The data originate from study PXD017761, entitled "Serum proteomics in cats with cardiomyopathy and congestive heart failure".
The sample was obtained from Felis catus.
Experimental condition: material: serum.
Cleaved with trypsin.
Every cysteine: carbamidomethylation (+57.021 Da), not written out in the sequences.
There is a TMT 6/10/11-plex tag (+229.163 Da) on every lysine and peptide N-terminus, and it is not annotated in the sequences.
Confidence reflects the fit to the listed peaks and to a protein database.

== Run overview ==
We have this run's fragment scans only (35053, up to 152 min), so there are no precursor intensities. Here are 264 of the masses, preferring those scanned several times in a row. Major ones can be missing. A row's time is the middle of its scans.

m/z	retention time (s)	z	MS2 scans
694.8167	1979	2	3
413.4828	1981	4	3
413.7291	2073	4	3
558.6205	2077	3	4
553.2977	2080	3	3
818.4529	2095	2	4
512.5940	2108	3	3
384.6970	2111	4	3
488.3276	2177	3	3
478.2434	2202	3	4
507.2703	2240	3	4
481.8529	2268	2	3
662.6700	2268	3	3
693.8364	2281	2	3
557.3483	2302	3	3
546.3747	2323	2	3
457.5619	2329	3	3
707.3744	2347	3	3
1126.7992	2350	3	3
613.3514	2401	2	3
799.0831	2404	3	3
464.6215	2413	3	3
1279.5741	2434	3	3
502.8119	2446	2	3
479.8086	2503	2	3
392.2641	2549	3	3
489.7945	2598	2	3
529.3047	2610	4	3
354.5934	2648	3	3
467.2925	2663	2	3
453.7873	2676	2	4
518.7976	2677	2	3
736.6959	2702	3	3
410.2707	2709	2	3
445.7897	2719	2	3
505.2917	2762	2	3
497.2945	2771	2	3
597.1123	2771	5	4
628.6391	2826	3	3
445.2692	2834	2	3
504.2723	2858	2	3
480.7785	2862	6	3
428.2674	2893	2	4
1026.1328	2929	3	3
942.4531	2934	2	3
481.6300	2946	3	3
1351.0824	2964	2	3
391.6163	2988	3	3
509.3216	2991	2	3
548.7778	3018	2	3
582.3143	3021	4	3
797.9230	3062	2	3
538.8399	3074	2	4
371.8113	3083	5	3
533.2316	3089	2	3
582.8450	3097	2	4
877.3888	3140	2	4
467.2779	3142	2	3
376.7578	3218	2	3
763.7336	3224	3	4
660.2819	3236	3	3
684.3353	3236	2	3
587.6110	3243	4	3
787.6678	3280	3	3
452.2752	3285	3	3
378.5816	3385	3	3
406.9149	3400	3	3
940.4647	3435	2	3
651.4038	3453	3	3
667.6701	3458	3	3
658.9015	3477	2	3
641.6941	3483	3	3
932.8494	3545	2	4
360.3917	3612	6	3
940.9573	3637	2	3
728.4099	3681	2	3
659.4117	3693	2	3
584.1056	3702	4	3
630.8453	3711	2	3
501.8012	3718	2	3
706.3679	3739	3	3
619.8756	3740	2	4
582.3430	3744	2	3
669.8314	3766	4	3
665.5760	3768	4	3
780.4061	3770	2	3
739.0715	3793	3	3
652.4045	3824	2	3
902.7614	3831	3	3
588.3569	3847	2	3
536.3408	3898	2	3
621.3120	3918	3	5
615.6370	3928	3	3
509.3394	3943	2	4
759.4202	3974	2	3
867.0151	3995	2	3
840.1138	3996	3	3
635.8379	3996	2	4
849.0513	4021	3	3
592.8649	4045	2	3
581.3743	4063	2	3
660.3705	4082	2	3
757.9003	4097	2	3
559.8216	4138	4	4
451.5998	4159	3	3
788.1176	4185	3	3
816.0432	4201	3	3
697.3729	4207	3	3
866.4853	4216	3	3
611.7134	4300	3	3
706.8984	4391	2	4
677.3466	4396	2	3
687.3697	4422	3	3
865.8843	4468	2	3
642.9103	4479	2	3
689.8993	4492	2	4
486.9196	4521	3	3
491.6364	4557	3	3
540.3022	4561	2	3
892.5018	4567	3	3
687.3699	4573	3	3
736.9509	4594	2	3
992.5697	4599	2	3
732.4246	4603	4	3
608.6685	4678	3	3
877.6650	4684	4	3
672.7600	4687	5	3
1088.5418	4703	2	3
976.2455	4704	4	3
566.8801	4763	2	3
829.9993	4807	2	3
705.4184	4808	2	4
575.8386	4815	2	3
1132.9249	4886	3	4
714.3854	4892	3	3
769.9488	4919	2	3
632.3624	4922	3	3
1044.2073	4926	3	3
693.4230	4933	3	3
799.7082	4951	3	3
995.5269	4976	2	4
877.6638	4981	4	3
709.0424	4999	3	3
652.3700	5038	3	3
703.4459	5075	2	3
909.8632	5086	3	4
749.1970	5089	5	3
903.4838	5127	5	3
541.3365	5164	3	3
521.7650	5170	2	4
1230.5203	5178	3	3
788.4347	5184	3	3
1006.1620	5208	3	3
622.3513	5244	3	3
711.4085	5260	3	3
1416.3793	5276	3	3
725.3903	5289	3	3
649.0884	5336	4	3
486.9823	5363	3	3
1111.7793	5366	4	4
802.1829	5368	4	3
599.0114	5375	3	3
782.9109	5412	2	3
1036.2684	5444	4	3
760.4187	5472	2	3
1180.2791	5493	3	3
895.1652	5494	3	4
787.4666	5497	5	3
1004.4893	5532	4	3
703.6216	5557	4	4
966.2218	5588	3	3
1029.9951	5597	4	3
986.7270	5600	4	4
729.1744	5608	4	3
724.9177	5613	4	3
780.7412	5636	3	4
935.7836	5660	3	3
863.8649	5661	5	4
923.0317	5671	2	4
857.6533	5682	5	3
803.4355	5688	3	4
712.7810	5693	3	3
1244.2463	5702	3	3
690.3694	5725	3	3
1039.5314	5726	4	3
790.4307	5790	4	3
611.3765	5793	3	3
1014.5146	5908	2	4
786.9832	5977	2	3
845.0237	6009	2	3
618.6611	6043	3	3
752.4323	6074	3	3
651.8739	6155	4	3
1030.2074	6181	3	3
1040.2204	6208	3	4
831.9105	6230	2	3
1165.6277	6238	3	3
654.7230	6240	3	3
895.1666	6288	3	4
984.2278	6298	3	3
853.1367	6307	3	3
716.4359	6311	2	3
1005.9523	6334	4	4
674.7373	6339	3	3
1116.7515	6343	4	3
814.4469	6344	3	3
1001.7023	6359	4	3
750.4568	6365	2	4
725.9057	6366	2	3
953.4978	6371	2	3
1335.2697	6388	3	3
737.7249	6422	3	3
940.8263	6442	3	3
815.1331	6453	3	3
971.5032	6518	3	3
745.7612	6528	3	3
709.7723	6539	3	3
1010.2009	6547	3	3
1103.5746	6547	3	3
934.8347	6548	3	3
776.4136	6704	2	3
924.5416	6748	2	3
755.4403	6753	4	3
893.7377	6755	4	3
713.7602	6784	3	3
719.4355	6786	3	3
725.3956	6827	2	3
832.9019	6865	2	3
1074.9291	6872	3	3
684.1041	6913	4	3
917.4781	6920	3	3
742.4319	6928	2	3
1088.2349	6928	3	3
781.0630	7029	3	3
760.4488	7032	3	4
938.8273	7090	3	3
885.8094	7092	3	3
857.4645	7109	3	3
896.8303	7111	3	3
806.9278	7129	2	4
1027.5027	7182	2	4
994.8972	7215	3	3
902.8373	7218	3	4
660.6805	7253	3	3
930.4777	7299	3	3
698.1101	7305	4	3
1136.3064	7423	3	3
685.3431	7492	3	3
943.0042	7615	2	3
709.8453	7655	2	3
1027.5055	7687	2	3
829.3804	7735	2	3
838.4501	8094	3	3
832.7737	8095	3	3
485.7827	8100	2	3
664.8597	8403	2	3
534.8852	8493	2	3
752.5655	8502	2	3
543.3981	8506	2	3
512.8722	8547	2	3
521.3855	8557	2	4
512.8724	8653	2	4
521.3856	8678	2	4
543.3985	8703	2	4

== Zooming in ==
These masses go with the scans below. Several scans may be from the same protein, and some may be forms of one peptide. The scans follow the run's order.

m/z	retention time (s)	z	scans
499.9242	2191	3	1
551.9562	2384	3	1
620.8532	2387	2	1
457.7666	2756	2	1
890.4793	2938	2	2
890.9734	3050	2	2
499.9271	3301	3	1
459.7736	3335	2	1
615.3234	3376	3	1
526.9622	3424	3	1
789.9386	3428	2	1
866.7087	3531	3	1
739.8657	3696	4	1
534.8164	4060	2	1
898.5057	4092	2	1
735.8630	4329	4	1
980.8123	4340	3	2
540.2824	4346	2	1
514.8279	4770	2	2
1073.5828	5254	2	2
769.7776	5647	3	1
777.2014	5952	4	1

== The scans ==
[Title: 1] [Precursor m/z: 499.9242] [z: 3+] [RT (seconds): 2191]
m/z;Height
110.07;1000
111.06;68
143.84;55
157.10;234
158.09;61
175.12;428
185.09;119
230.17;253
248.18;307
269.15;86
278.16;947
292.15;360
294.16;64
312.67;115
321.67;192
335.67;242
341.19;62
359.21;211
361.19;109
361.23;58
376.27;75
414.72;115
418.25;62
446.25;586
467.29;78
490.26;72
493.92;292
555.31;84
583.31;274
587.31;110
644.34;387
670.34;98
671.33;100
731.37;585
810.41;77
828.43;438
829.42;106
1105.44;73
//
What each peak is: 175.12 = y1 +R; 361.23 = y3 +SV; 490.26 = y4 +E; 587.31 = y5 +P; 294.16 = y5++; 644.34 = y6 +G; 731.37 = y7 +S; 828.43 = y8 +P; 414.72 = y8++; 359.21 = b1 +E; 446.25 = b2 +S; 583.31 = b3 +H; 292.15 = b3++; 670.34 = b4 +S; 335.67 = b4++; 158.09 = y1-NH3; 810.41 = y8-H2O; 418.25 = a2; 555.31 = a3; 493.92 = parent-H2O+++; 157.10 = internal SP-CO; 185.09 = internal SP; 110.07 = imm. H; 230.17 = tag ion
Rank 1: ESHSPSGPESVR
Match confidence: 99%
From: SRCR domain-containing protein (PRSS12, A0ABI7X0X3)

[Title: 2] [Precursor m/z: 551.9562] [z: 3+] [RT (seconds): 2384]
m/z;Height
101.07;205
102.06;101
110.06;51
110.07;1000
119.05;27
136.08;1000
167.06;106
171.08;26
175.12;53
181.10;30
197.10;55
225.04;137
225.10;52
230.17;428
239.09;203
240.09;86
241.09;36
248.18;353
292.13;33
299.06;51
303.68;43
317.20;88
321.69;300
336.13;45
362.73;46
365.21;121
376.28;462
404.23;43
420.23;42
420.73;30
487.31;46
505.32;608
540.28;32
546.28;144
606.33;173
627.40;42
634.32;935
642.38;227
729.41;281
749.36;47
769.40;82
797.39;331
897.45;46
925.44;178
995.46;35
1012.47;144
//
What each peak is: 376.28 = y1 +K; 642.38 = y3 +HE; 321.69 = y3++; 729.41 = y4 +S; 365.21 = y4++; 317.20 = b1 +S; 404.23 = b2 +S; 634.32 = b4 +TE; 797.39 = b5 +Y; 925.44 = b6 +Q; 1012.47 = b7 +S; 487.31 = y2-H2O; 420.23 = y5-H2O++; 420.73 = y5-NH3++; 995.46 = b7-NH3; 606.33 = a4; 769.40 = a5; 897.45 = a6; 546.28 = parent-NH3+++; 197.10 = internal SH-CO; 225.10 = internal SH; 292.13 = internal YQ; 101.07 = imm. Q; 102.06 = imm. E; 110.07 = imm. H; 136.08 = imm. Y; 230.17 = tag ion
Rank 1: SSTEYQSHEK
Match confidence: 99%
From: Ig kappa chain (A0A291NH16)

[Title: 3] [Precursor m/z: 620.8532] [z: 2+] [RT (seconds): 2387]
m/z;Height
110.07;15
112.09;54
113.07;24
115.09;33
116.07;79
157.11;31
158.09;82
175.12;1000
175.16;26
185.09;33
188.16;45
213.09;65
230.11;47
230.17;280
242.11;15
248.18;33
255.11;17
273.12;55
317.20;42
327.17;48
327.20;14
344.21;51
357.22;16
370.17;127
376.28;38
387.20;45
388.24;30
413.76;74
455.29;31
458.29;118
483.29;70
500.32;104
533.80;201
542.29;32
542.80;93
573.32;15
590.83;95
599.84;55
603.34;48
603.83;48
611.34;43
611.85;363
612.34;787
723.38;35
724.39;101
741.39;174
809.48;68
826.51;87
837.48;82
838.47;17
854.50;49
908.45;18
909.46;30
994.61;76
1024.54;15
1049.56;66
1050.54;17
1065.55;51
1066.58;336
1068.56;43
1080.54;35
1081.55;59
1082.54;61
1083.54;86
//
What each peak is: 175.12 = y1 +R; 387.20 = y3 +PD; 741.39 = y7; 344.21 = b1 +N; 500.32 = b2 +R; 854.50 = b6; 1066.58 = b8 +PD; 533.80 = b8++; 157.11 = y1-H2O; 158.09 = y1-NH3; 273.12 = y2-NH3; 370.17 = y3-NH3; 723.38 = y7-H2O; 483.29 = b2-NH3; 724.39 = b5-NH3; 837.48 = b6-NH3; 1049.56 = b8-NH3; 826.51 = a6; 611.85 = parent-H2O++; 612.34 = parent-NH3++; 185.09 = internal PS; 213.09 = internal PD; 242.11 = internal PSG; 112.09 = imm. R-NH3; 230.17 = tag ion
Rank 1: NRPSGIPDR
Match confidence: 95%
From: Ig lambda variable (A0A291NHB0)

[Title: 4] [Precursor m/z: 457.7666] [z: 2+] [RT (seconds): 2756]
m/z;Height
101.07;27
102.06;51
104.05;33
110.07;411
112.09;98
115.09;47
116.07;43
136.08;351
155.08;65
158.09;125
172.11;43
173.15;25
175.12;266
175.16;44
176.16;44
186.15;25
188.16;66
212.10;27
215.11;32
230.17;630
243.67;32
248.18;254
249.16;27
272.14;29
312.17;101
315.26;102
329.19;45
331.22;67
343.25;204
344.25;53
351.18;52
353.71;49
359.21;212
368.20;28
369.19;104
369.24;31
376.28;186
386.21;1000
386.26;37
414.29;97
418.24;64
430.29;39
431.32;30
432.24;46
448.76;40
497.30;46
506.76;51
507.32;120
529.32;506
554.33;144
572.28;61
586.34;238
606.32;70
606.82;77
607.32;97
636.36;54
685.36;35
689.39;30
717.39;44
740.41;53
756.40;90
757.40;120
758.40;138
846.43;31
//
What each peak is: 175.12 = y1 +R; 329.19 = y3 +PG; 386.21 = y4 +G; 572.28 = y6 +AD; 343.25 = b1 +L; 414.29 = b2 +A; 529.32 = b3 +D; 586.34 = b4 +G; 740.41 = b6 +PG; 158.09 = y1-NH3; 215.11 = y2-NH3; 312.17 = y3-NH3; 368.20 = y4-H2O; 369.19 = y4-NH3; 315.26 = a1; 448.76 = parent-H2O++; 155.08 = internal GP; 212.10 = internal GPG; 112.09 = imm. R-NH3; 230.17 = tag ion
Rank 1: LADGPGR
Match confidence: 90%
From: SRCR domain-containing protein (PRSS12, A0ABI7X0X3)

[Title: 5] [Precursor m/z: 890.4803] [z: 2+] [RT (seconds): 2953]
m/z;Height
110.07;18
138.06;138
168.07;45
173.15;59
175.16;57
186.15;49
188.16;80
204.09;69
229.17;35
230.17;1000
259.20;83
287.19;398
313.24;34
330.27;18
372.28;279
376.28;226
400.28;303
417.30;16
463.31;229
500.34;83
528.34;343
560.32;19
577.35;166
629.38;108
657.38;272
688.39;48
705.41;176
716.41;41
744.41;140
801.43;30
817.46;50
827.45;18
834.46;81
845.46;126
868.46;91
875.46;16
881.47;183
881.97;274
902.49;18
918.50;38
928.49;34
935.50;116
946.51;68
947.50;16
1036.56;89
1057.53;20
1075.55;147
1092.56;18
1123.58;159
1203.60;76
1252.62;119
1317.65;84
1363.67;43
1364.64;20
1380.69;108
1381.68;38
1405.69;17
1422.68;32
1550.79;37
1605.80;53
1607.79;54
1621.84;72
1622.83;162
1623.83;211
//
What each peak is: 376.28 = y1 +K; 463.31 = y2 +S; 577.35 = y3 +N; 705.41 = y4 +Q; 834.46 = y5 +E; 935.50 = y6 +T; 1036.56 = y7 +T; 1123.58 = y8 +S; 1252.62 = y9 +E; 1380.69 = y10 +Q; 287.19 = b1 +G; 400.28 = b2 +I; 528.34 = b3 +Q; 657.38 = b4 +E; 744.41 = b5 +S; 845.46 = b6 +T; 946.51 = b7 +T; 1075.55 = b8 +E; 1203.60 = b9 +Q; 1317.65 = b10 +N; 560.32 = y3-NH3; 688.39 = y4-NH3; 827.45 = b6-H2O; 928.49 = b7-H2O; 259.20 = a1; 372.28 = a2; 500.34 = a3; 629.38 = a4; 716.41 = a5; 817.46 = a6; 881.47 = parent-H2O++; 881.97 = parent-NH3++; 230.17 = tag ion
Rank 1: GIQESTTEQNSK
Match confidence: 99%
From: Ig kappa chain (A0A291NH16)

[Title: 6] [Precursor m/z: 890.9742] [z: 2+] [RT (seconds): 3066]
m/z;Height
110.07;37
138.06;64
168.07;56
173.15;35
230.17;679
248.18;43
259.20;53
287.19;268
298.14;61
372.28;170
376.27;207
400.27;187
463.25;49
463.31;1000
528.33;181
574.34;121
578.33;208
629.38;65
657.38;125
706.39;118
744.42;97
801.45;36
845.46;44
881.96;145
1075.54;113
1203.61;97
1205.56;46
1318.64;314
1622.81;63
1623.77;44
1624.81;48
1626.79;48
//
Relative to scan 5, this peptide measures about 0.99 Da heavier. The peaks in common include that scan's b3, b4, b5, b6, b8, b9, y1 and y2. Moved by the same mass: that scan's b10 to 1318.64, y3 to 578.33, y4 to 706.39.
What each peak is: 376.27 = y1 +K; 463.31 = y2 +S; 578.33 = y3 +N[Deamidated]; 706.39 = y4 +Q; 287.19 = b1 +G; 400.27 = b2 +I; 528.33 = b3 +Q; 657.38 = b4 +E; 744.42 = b5 +S; 845.46 = b6 +T; 1075.54 = b8 +TE; 1203.61 = b9 +Q; 1318.64 = b10 +N[Deamidated]; 259.20 = a1; 372.28 = a2; 629.38 = a4; 881.96 = parent-H2O++; 230.17 = tag ion
Rank 1: GIQESTTEQN[Deamidated]SK
Match confidence: 99%
From: Ig kappa chain (A0A291NH16)

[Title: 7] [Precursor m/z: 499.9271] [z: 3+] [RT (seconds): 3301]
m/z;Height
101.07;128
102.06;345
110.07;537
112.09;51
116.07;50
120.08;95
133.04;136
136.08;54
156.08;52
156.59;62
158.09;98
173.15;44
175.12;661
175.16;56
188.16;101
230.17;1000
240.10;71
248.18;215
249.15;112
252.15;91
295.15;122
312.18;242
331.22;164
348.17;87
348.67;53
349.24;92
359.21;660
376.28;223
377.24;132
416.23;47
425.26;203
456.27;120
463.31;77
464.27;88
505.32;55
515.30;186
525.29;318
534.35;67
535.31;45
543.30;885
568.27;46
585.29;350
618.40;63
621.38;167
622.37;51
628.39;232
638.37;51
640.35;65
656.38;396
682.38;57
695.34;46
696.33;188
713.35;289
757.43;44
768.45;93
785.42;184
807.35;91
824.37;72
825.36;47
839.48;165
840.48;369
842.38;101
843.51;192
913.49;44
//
What each peak is: 175.12 = y1 +R; 312.18 = y2 +H; 156.59 = y2++; 425.26 = y3 +L; 585.29 = y4 +C; 713.35 = y5 +Q; 348.17 = y8+++ +SLE; 359.21 = b1 +E; 456.27 = b2 +P; 543.30 = b3 +S; 656.38 = b4 +L; 785.42 = b5 +E; 913.49 = b6 +Q; 158.09 = y1-NH3; 295.15 = y2-NH3; 568.27 = y4-NH3; 696.33 = y5-NH3; 348.67 = y5-NH3++; 825.36 = y6-NH3; 525.29 = b3-H2O; 638.37 = b4-H2O; 331.22 = a1; 515.30 = a3; 628.39 = a4; 757.43 = a5; 101.07 = imm. Q; 102.06 = imm. E; 110.07 = imm. H; 112.09 = imm. R-NH3; 133.04 = imm. C(cam); 230.17 = tag ion
Rank 1: EPSLEQCLHR
Match confidence: 99%
From: SRCR domain-containing protein (PRSS12, A0ABI7X0X3)

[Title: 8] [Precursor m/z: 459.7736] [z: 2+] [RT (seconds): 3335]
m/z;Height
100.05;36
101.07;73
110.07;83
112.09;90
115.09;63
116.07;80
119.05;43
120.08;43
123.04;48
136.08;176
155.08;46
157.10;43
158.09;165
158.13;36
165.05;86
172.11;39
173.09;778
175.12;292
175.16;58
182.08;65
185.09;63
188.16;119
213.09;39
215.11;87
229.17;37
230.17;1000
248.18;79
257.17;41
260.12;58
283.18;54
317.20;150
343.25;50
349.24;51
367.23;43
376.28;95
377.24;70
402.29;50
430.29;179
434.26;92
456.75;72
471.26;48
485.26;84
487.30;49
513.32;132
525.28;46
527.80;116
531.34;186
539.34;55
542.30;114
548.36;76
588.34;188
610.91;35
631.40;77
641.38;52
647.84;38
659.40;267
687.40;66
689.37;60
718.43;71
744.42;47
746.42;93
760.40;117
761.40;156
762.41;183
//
What each peak is: 175.12 = y1 +R; 542.30 = y6; 377.24 = b1 +F; 434.26 = b2 +G; 588.34 = b4 +PG; 687.40 = b5 +V; 744.42 = b6 +G; 158.09 = y1-NH3; 215.11 = y2-NH3; 525.28 = y6-NH3; 349.24 = a1; 112.09 = imm. R-NH3; 120.08 = imm. F; 230.17 = tag ion
Rank 1: FGPGVGR
Match confidence: 95%
From: SRCR domain-containing protein (PRSS12, A0ABI7X0X3)

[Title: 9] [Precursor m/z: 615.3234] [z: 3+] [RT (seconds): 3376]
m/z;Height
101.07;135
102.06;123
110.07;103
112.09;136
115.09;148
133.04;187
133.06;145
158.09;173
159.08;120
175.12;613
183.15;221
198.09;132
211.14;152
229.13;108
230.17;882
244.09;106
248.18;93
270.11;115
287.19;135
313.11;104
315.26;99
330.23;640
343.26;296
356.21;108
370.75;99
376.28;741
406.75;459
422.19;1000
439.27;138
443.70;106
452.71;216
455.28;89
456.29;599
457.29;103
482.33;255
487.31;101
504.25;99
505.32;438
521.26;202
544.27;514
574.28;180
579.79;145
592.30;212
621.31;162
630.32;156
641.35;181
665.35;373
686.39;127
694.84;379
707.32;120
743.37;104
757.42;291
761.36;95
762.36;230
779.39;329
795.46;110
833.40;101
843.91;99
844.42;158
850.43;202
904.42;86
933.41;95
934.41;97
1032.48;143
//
What each peak is: 175.12 = y1 +R; 456.29 = y4 +PLA; 686.39 = y6 +TE; 757.42 = y7 +A; 1032.48 = y9 +CD; 343.26 = b1 +L; 406.75 = b5++; 544.27 = b7++ +CD; 579.79 = b8++ +A; 630.32 = b9++ +T; 694.84 = b10++ +E; 743.37 = b11++ +P; 158.09 = y1-NH3; 229.13 = y2-NH3; 439.27 = y4-NH3; 482.33 = b2-NH3; 795.46 = b5-NH3; 621.31 = b9-H2O++; 315.26 = a1; 102.06 = imm. E; 112.09 = imm. R-NH3; 133.04 = imm. C(cam); 230.17 = tag ion
Rank 1: LRPTDCDATEPLAR
Match confidence: 99%
From: Histidine-rich glycoprotein (HRG, A0ABI7ZG80)

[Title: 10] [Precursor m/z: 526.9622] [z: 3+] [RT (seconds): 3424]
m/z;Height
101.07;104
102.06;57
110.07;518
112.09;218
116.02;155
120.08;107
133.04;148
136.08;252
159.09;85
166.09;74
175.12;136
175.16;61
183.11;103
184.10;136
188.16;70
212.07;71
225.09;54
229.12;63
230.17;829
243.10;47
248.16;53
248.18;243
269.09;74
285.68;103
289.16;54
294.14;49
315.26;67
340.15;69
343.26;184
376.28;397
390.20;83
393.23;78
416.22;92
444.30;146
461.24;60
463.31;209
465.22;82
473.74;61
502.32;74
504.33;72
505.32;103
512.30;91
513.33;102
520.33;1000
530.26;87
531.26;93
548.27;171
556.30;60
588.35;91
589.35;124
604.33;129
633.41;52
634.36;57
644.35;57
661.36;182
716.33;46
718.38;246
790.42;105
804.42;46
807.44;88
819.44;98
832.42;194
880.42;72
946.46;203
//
What each peak is: 376.28 = y1 +K; 463.31 = y2 +S; 520.33 = y3 +G; 633.41 = y4 +I; 343.26 = b1 +I; 444.30 = b2 +T; 604.33 = b3 +C; 661.36 = b4 +G; 718.38 = b5 +G; 832.42 = b6 +N; 946.46 = b7 +N; 502.32 = y3-H2O; 315.26 = a1; 133.04 = imm. C(cam); 230.17 = tag ion
Rank 1: ITCGGNNIGSK
Match confidence: 99%
From: Ig lambda variable (A0A291NHB0)

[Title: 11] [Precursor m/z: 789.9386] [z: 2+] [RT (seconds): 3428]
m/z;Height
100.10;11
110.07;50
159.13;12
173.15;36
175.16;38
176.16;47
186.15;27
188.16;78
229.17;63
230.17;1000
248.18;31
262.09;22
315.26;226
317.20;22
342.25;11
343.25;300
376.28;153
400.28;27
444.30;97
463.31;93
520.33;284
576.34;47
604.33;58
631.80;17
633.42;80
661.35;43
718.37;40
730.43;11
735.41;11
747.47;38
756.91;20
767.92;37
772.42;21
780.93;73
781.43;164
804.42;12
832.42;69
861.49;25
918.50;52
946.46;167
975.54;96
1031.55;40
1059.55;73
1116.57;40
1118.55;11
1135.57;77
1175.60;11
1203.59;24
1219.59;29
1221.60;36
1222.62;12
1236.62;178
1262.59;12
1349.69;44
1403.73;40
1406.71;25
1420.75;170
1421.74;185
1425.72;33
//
The same neutral mass as scan 10, in a different charge state and at about the same time. Recurring here: that scan's b4, b5, b6, b7, y1, y2, y3 and y4.
What each peak is: 376.28 = y1 +K; 463.31 = y2 +S; 520.33 = y3 +G; 633.42 = y4 +I; 747.47 = y5 +N; 861.49 = y6 +N; 975.54 = y8 +GG; 1135.57 = y9 +C; 1236.62 = y10 +T; 343.25 = b1 +I; 444.30 = b2 +T; 604.33 = b3 +C; 661.35 = b4 +G; 718.37 = b5 +G; 832.42 = b6 +N; 946.46 = b7 +N; 1059.55 = b8 +I; 1116.57 = b9 +G; 1203.59 = b10 +S; 730.43 = y5-NH3; 1118.55 = y9-NH3; 1219.59 = y10-NH3; 315.26 = a1; 576.34 = a3; 804.42 = a6; 1031.55 = a8; 1175.60 = a10; 780.93 = parent-H2O++; 781.43 = parent-NH3++; 262.09 = internal TC; 230.17 = tag ion
Rank 1: ITCGGNNIGSK
Match confidence: 99%
From: Ig lambda variable (A0A291NHB0)

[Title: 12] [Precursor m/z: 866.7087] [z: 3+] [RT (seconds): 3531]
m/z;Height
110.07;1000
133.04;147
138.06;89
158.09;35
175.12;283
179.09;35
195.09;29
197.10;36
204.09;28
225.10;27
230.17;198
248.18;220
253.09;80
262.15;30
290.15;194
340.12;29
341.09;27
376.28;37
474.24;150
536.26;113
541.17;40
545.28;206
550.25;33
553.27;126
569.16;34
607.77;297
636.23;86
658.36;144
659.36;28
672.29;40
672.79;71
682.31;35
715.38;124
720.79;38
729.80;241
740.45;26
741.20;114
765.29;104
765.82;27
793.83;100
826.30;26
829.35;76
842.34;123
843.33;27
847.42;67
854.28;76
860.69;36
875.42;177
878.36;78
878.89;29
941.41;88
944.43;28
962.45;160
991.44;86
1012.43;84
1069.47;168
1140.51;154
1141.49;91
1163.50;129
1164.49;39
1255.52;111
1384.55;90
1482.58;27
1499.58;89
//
What each peak is: 175.12 = y1 +R; 262.15 = y2 +S; 553.27 = y5 +GSF; 682.31 = y6 +E; 842.34 = y7 +C; 941.41 = y8 +V; 1012.43 = y9 +A; 1069.47 = y10 +G; 1140.51 = y11 +A; 1255.52 = y12 +D; 1384.55 = y13 +E; 1499.58 = y14 +D; 474.24 = b2 +ED; 545.28 = b3 +A; 658.36 = b4 +I; 715.38 = b5 +G; 875.42 = b6 +C; 962.45 = b7 +S; 550.25 = b8++ +H; 607.77 = b9++ +D; 672.29 = b10++ +E; 729.80 = b11++ +D; 793.83 = b13++ +AG; 829.35 = b14++ +A; 878.89 = b15++ +V; 158.09 = y1-NH3; 1482.58 = y14-NH3; 944.43 = b7-H2O; 720.79 = b11-H2O++; 847.42 = a6; 860.69 = parent-H2O+++; 197.10 = internal SH-CO; 225.10 = internal SH; 253.09 = internal HD; 340.12 = internal SHD; 110.07 = imm. H; 133.04 = imm. C(cam); 230.17 = tag ion
Rank 1: EDAIGCSHDEDAGAVCEGSFSR
Match confidence: 99%
From: SRCR domain-containing protein (PRSS12, A0ABI7X0X3)

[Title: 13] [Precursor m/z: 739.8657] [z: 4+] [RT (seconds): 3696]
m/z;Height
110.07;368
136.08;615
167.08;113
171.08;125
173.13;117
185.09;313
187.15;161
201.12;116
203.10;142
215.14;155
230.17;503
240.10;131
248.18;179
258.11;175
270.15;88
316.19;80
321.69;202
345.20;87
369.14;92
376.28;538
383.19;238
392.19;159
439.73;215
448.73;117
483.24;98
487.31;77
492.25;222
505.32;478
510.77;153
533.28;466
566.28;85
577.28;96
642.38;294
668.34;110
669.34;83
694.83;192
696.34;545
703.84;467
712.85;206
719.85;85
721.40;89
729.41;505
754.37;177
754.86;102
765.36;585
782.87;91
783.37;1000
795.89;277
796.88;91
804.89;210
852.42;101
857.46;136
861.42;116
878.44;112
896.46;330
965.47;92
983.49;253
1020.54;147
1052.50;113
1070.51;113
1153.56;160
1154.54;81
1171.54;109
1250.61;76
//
Relative to scan 2, this peptide measures about 1302.59 Da heavier. The peaks in common include scan 2's y1, y3, y3++ and y4.
What each peak is: 376.28 = y1 +K; 505.32 = y2 +E; 642.38 = y3 +H; 321.69 = y3++; 729.41 = y4 +S; 857.46 = y5 +Q; 1020.54 = y6 +Y; 510.77 = y6++; 1250.61 = y8 +TE; 669.34 = y9++ +S; 712.85 = y10++ +S; 754.37 = y18+++; 345.20 = b1 +D; 533.28 = b3 +ST; 696.34 = b4 +Y; 783.37 = b5 +S; 896.46 = b6 +L; 983.49 = b7 +S; 487.31 = y2-H2O; 566.28 = y7-H2O++; 703.84 = y10-H2O++; 765.36 = b5-H2O; 1153.56 = b9-H2O; 668.34 = a4; 173.13 = internal SL-CO; 187.15 = internal TL-CO; 201.12 = internal SL; 215.14 = internal TL; 316.19 = internal TLT; 110.07 = imm. H; 136.08 = imm. Y; 230.17 = tag ion
Rank 1: DSTYSLSSTLTM[Oxidation]SSTEYQSHEK
Match confidence: 90%
From: Ig kappa chain (A0A291NH16)

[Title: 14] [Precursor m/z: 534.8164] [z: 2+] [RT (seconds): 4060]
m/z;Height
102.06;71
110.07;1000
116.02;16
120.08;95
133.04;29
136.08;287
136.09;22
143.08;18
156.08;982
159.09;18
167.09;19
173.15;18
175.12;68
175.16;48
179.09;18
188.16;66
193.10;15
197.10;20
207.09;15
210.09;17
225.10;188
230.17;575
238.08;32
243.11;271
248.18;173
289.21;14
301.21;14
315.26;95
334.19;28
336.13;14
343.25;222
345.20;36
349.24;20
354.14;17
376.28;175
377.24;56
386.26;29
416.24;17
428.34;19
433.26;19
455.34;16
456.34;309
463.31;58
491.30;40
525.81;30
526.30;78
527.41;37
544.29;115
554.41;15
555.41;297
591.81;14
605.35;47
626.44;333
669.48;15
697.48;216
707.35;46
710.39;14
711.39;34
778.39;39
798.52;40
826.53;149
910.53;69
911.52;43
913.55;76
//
What each peak is: 156.08 = y1 +H; 243.11 = y2 +S; 343.25 = b1 +L; 456.34 = b2 +L; 555.41 = b3 +V; 626.44 = b4 +A; 697.48 = b5 +A; 826.53 = b6 +E; 913.55 = b7 +S; 225.10 = y2-H2O; 354.14 = y3-H2O; 315.26 = a1; 428.34 = a2; 527.41 = a3; 669.48 = a5; 525.81 = parent-H2O++; 143.08 = internal AA; 102.06 = imm. E; 110.07 = imm. H; 230.17 = tag ion
Rank 1: LLVAAESH
Match confidence: 99%
From: LRRCT domain-containing protein (LRG1, A0ABI8ARC5)
Further peaks fit a co-eluting peptide: DAQYALGYDK [z=3] - 376.28 = y1; 416.24 = b2; 491.30 = y2; 544.29 = b3; 707.35 = b4; 711.39 = y4; 778.39 = b5

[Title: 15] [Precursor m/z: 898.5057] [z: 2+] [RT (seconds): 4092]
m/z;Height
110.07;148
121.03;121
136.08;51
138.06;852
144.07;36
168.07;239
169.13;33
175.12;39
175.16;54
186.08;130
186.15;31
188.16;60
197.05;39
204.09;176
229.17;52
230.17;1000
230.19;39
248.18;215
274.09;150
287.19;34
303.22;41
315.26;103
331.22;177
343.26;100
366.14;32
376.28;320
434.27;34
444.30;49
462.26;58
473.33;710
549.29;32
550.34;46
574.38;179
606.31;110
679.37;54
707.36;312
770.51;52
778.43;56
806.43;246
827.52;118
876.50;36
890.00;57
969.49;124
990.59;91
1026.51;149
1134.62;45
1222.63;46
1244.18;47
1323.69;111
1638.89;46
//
What each peak is: 376.28 = y1 +K; 473.33 = y2 +P; 574.38 = y3 +T; 770.51 = y5 +PV; 827.52 = y6 +G; 990.59 = y7 +Y; 331.22 = b1 +T; 462.26 = b2 +M; 549.29 = b3 +S; 606.31 = b4 +G; 707.36 = b5 +T; 806.43 = b6 +V; 969.49 = b7 +Y; 1026.51 = b8 +G; 1222.63 = b10 +PV; 1323.69 = b11 +T; 303.22 = a1; 434.27 = a2; 890.00 = parent-NH3++; 136.08 = imm. Y; 230.17 = tag ion
Rank 1: TMSGTVYGPVTPK
Match confidence: 99%
From: SRCR domain-containing protein (PRSS12, A0ABI7X0X3)

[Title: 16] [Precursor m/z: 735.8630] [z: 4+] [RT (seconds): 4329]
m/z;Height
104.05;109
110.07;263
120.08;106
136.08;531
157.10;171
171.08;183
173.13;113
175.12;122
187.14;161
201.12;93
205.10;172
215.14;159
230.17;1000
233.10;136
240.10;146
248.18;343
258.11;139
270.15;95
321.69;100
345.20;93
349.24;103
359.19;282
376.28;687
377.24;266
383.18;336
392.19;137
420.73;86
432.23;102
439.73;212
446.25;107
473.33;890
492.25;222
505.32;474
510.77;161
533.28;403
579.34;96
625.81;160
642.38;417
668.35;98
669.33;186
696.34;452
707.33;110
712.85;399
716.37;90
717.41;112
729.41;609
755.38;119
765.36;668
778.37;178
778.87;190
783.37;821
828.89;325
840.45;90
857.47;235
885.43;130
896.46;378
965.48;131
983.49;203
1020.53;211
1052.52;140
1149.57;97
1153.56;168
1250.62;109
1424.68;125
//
Against scan 13, this peptide measures about 16.01 Da lighter. Shared peaks include that scan's y3++, y4, y5, y6, y6++, y8, y9++ and y10++.
What each peak is: 376.28 = y1 +K; 505.32 = y2 +E; 642.38 = y3 +H; 321.69 = y3++; 729.41 = y4 +S; 857.47 = y5 +Q; 1020.53 = y6 +Y; 510.77 = y6++; 1149.57 = y7 +E; 1250.62 = y8 +T; 625.81 = y8++; 669.33 = y9++ +S; 1424.68 = y10 +S; 712.85 = y10++; 778.37 = y11++ +M; 828.89 = y12++ +T; 885.43 = y13++ +L; 345.20 = b1 +D; 432.23 = b2 +S; 533.28 = b3 +T; 696.34 = b4 +Y; 783.37 = b5 +S; 896.46 = b6 +L; 983.49 = b7 +S; 840.45 = y5-NH3; 420.73 = y5-NH3++; 765.36 = b5-H2O; 965.48 = b7-H2O; 1052.52 = b8-H2O; 1153.56 = b9-H2O; 668.35 = a4; 755.38 = a5; 173.13 = internal SL-CO; 187.14 = internal TL-CO; 201.12 = internal SL; 205.10 = internal TM-CO; 215.14 = internal TL; 233.10 = internal TM; 104.05 = imm. M; 110.07 = imm. H; 136.08 = imm. Y; 230.17 = tag ion; 778.87 = y11++ iso1
Rank 1: DSTYSLSSTLTMSSTEYQSHEK
Match confidence: 99%
From: Ig kappa chain (A0A291NH16)

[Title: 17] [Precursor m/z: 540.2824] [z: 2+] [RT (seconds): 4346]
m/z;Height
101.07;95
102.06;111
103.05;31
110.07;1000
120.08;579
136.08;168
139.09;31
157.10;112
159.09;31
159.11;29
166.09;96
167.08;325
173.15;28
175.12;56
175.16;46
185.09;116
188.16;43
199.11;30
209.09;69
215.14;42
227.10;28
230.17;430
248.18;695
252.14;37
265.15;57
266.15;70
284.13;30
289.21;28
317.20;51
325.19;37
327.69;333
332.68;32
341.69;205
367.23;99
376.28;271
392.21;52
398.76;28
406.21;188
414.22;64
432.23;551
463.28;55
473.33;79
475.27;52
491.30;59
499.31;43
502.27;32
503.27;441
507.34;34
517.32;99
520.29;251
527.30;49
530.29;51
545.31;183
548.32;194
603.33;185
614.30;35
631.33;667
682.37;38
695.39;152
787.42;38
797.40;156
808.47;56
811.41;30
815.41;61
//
What each peak is: 166.09 = y1 +F; 265.15 = y2 +V; 317.20 = b1 +S; 432.23 = b2 +D; 503.27 = b3 +A; 631.33 = b4 +Q; 815.41 = b6 +PS; 414.22 = b2-H2O; 614.30 = b4-NH3; 797.40 = b6-H2O; 289.21 = a1; 475.27 = a3; 603.33 = a4; 101.07 = imm. Q; 120.08 = imm. F; 230.17 = tag ion
Rank 1: SDAQPSVF
Match confidence: 99%
From: Ig kappa chain (A0A291NH16)

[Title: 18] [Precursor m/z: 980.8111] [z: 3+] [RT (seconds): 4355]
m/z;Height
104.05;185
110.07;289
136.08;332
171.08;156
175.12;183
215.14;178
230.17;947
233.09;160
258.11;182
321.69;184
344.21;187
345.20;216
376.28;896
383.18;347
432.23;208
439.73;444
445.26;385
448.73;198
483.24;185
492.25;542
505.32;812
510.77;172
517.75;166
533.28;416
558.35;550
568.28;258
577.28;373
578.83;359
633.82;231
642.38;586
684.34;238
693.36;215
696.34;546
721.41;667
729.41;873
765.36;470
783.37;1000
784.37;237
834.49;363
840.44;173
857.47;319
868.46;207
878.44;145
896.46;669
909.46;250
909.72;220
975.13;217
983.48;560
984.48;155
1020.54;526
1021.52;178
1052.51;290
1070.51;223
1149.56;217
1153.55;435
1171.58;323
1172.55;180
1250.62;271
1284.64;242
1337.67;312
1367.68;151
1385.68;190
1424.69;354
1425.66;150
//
Same neutral mass as scan 16, at another charge and at about the same time. Shared peaks include that scan's y3++, y4, y5, y6, y6++, y7, y8 and y10.
What each peak is: 376.28 = y1 +K; 505.32 = y2 +E; 642.38 = y3 +H; 321.69 = y3++; 729.41 = y4 +S; 857.47 = y5 +Q; 1020.54 = y6 +Y; 510.77 = y6++; 1149.56 = y7 +E; 1250.62 = y8 +T; 1337.67 = y9 +S; 1424.69 = y10 +S; 345.20 = b1 +D; 432.23 = b2 +S; 533.28 = b3 +T; 696.34 = b4 +Y; 783.37 = b5 +S; 896.46 = b6 +L; 983.48 = b7 +S; 1070.51 = b8 +S; 1171.58 = b9 +T; 1284.64 = b10 +L; 840.44 = y5-NH3; 765.36 = b5-H2O; 878.44 = b6-H2O; 1052.51 = b8-H2O; 1153.55 = b9-H2O; 1367.68 = b11-H2O; 868.46 = a6; 975.13 = parent-NH3+++; 215.14 = internal TL; 233.09 = internal TM; 104.05 = imm. M; 110.07 = imm. H; 136.08 = imm. Y; 230.17 = tag ion
Rank 1: DSTYSLSSTLTMSSTEYQSHEK
Match confidence: 99%
From: Ig kappa chain (A0A291NH16)

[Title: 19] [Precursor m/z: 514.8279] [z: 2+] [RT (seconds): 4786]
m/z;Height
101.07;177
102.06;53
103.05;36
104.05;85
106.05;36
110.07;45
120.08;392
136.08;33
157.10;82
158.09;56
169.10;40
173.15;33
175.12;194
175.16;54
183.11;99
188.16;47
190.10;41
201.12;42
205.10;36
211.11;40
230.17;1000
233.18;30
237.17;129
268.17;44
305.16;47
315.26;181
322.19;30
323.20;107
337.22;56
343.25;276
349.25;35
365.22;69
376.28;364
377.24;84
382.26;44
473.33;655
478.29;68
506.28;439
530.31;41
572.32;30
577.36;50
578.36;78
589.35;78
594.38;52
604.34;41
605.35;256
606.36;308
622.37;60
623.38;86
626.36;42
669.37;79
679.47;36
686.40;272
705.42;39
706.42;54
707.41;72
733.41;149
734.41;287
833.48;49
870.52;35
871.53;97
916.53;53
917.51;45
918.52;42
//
What each peak is: 175.12 = y1 +R; 322.19 = y2 +F; 589.35 = y5 +PGL; 686.40 = y6 +P; 343.25 = b1 +L; 594.38 = b4 +PPG; 158.09 = y1-NH3; 305.16 = y2-NH3; 572.32 = y5-NH3; 669.37 = y6-NH3; 315.26 = a1; 268.17 = internal PGL; 365.22 = internal PPGL; 120.08 = imm. F; 230.17 = tag ion
Rank 1: LPPGLFR
Match confidence: 95%
From: LRRCT domain-containing protein (LRG1, A0ABI8ARC5)

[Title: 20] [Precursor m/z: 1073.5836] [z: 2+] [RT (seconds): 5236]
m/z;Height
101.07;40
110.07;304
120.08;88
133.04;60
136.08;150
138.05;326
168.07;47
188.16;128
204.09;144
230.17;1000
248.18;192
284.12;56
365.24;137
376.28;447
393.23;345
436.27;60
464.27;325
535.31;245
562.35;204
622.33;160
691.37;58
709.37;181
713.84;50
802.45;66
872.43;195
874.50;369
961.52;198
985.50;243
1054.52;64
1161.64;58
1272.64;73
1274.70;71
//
What each peak is: 376.28 = y1 +K; 562.35 = y2 +W; 874.50 = y5 +PSQ; 961.52 = y6 +S; 1161.64 = y8 +SL; 393.23 = b1 +Y; 464.27 = b2 +A; 535.31 = b3 +A; 622.33 = b4 +S; 709.37 = b5 +S; 872.43 = b6 +Y; 691.37 = b5-H2O; 1054.52 = b8-H2O; 365.24 = a1; 436.27 = a2; 101.07 = imm. Q; 136.08 = imm. Y; 230.17 = tag ion
Rank 1: YAASSYLSLSPSQWK
Match confidence: 99%
From: IgG lambda chain constant region (A0A291NH33)

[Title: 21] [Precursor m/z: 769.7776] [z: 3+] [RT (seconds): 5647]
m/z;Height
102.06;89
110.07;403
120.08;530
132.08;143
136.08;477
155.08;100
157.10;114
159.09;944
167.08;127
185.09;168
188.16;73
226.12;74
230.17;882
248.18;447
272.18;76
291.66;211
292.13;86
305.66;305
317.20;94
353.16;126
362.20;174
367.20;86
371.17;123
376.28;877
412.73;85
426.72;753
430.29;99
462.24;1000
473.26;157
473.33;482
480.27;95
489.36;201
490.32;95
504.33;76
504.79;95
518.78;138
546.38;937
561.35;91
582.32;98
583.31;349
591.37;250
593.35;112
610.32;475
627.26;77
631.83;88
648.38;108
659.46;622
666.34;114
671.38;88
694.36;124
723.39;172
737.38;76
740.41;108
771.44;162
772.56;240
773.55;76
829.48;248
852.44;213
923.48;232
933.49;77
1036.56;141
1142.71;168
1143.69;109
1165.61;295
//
What each peak is: 376.28 = y1 +K; 489.36 = y2 +L; 546.38 = y3 +G; 659.46 = y4 +L; 772.56 = y5 +L; 1142.71 = y8 +PSW; 473.26 = b2 +EN; 610.32 = b3 +H; 305.66 = b3++; 723.39 = b4 +L; 362.20 = b4++; 852.44 = b5 +E; 426.72 = b5++; 923.48 = b6 +A; 462.24 = b6++; 1036.56 = b7 +L; 518.78 = b7++; 1165.61 = b8 +E; 583.31 = b8++; 631.83 = b9++ +P; 666.34 = b10-H2O++; 582.32 = a3; 157.10 = internal PS-CO; 167.08 = internal PS-H2O; 185.09 = internal PS; 353.16 = internal PSW-H2O; 371.17 = internal PSW; 102.06 = imm. E; 110.07 = imm. H; 159.09 = imm. W; 230.17 = tag ion
Rank 1: ENHLEALEPSWLLGLK
Match confidence: 99%
From: LRRCT domain-containing protein (LRG1, A0ABI8ARC5)

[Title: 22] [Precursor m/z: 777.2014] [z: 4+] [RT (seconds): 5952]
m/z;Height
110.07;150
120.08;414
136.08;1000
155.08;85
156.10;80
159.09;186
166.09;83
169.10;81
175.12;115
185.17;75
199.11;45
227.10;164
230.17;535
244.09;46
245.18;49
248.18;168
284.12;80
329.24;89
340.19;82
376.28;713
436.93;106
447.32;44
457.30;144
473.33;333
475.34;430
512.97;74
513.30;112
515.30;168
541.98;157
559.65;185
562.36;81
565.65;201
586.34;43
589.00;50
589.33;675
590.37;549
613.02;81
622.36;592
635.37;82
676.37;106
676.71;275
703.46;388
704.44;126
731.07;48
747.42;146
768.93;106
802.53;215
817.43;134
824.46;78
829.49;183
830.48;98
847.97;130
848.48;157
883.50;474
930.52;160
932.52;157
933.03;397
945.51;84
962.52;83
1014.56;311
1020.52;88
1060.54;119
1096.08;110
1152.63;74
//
What each peak is: 376.28 = y1 +K; 475.34 = y2 +V; 590.37 = y3 +D; 703.46 = y4 +L; 802.53 = y5 +V; 329.24 = b1 +V; 515.30 = b3 +AD; 586.34 = b4 +A; 436.93 = b8+++; 768.93 = b10++ +VE; 512.97 = b10+++; 541.98 = b11+++ +S; 847.97 = b12++ +A; 565.65 = b12+++; 883.50 = b13++ +A; 589.33 = b13+++; 933.03 = b14++ +V; 622.36 = b14+++; 1014.56 = b15++ +Y; 676.71 = b15+++; 1096.08 = b16++ +Y; 731.07 = b16+++; 1152.63 = b17++ +L; 110.07 = imm. H; 136.08 = imm. Y; 230.17 = tag ion; 848.48 = b12++ iso1
Rank 1: VADAHLDKVESAAVYYLVLDVK
Match confidence: 99%
From: Histidine-rich glycoprotein (HRG, A0ABI7ZG80)

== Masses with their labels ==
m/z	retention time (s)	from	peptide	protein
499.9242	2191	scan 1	ESHSPSGPESVR	PRSS12
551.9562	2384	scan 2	SSTEYQSHEK	Ig kappa chain (A0A291NH16)
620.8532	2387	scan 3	NRPSGIPDR	Ig lambda variable (A0A291NHB0)
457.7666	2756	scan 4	LADGPGR	PRSS12
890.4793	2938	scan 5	GIQESTTEQNSK	Ig kappa chain (A0A291NH16)
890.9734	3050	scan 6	GIQESTTEQN[Deamidated]SK	Ig kappa chain (A0A291NH16)
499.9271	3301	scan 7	EPSLEQCLHR	PRSS12
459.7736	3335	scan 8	FGPGVGR	PRSS12
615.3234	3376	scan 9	LRPTDCDATEPLAR	HRG
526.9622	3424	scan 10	ITCGGNNIGSK	Ig lambda variable (A0A291NHB0)
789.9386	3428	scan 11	ITCGGNNIGSK	Ig lambda variable (A0A291NHB0)
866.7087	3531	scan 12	EDAIGCSHDEDAGAVCEGSFSR	PRSS12
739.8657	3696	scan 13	DSTYSLSSTLTM[Oxidation]SSTEYQSHEK	Ig kappa chain (A0A291NH16)
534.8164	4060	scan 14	LLVAAESH	LRG1
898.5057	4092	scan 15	TMSGTVYGPVTPK	PRSS12
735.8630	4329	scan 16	DSTYSLSSTLTMSSTEYQSHEK	Ig kappa chain (A0A291NH16)
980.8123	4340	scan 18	DSTYSLSSTLTMSSTEYQSHEK	Ig kappa chain (A0A291NH16)
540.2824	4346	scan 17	SDAQPSVF	Ig kappa chain (A0A291NH16)
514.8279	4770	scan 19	LPPGLFR	LRG1
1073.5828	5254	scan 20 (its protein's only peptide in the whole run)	YAASSYLSLSPSQWK	IgG lambda chain constant region (A0A291NH33) (rests on one peptide)
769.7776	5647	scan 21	ENHLEALEPSWLLGLK	LRG1
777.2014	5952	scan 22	VADAHLDKVESAAVYYLVLDVK	HRG

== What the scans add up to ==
- Scans 1, 4, 7, 8, 12 and 15: 6 peptides of SRCR domain-containing protein (PRSS12, A0ABI7X0X3). These scans cover residues 150-171, 221-233, 275-293, 447-453 and 465-474 of its 514 residues.
- Scans 2, 5, 6, 13, 16, 17 and 18: 4 peptides of Ig kappa chain (A0A291NH16). These scans cover residues 134-141 and 183-216 of its 242 residues.
- Scans 3, 10 and 11: 2 peptides of Ig lambda variable (A0A291NHB0). These scans cover residues 39-49 and 71-79 of its 188 residues.
- Scans 9 and 22: 2 peptides of Histidine-rich glycoprotein (HRG, A0ABI7ZG80). These scans cover residues 36-49 and 70-91 of its 571 residues.
- Scans 14, 19 and 21: 3 peptides of LRRCT domain-containing protein (LRG1, A0ABI8ARC5). These scans cover residues 205-211, 223-238 and 413-420 of its 420 residues.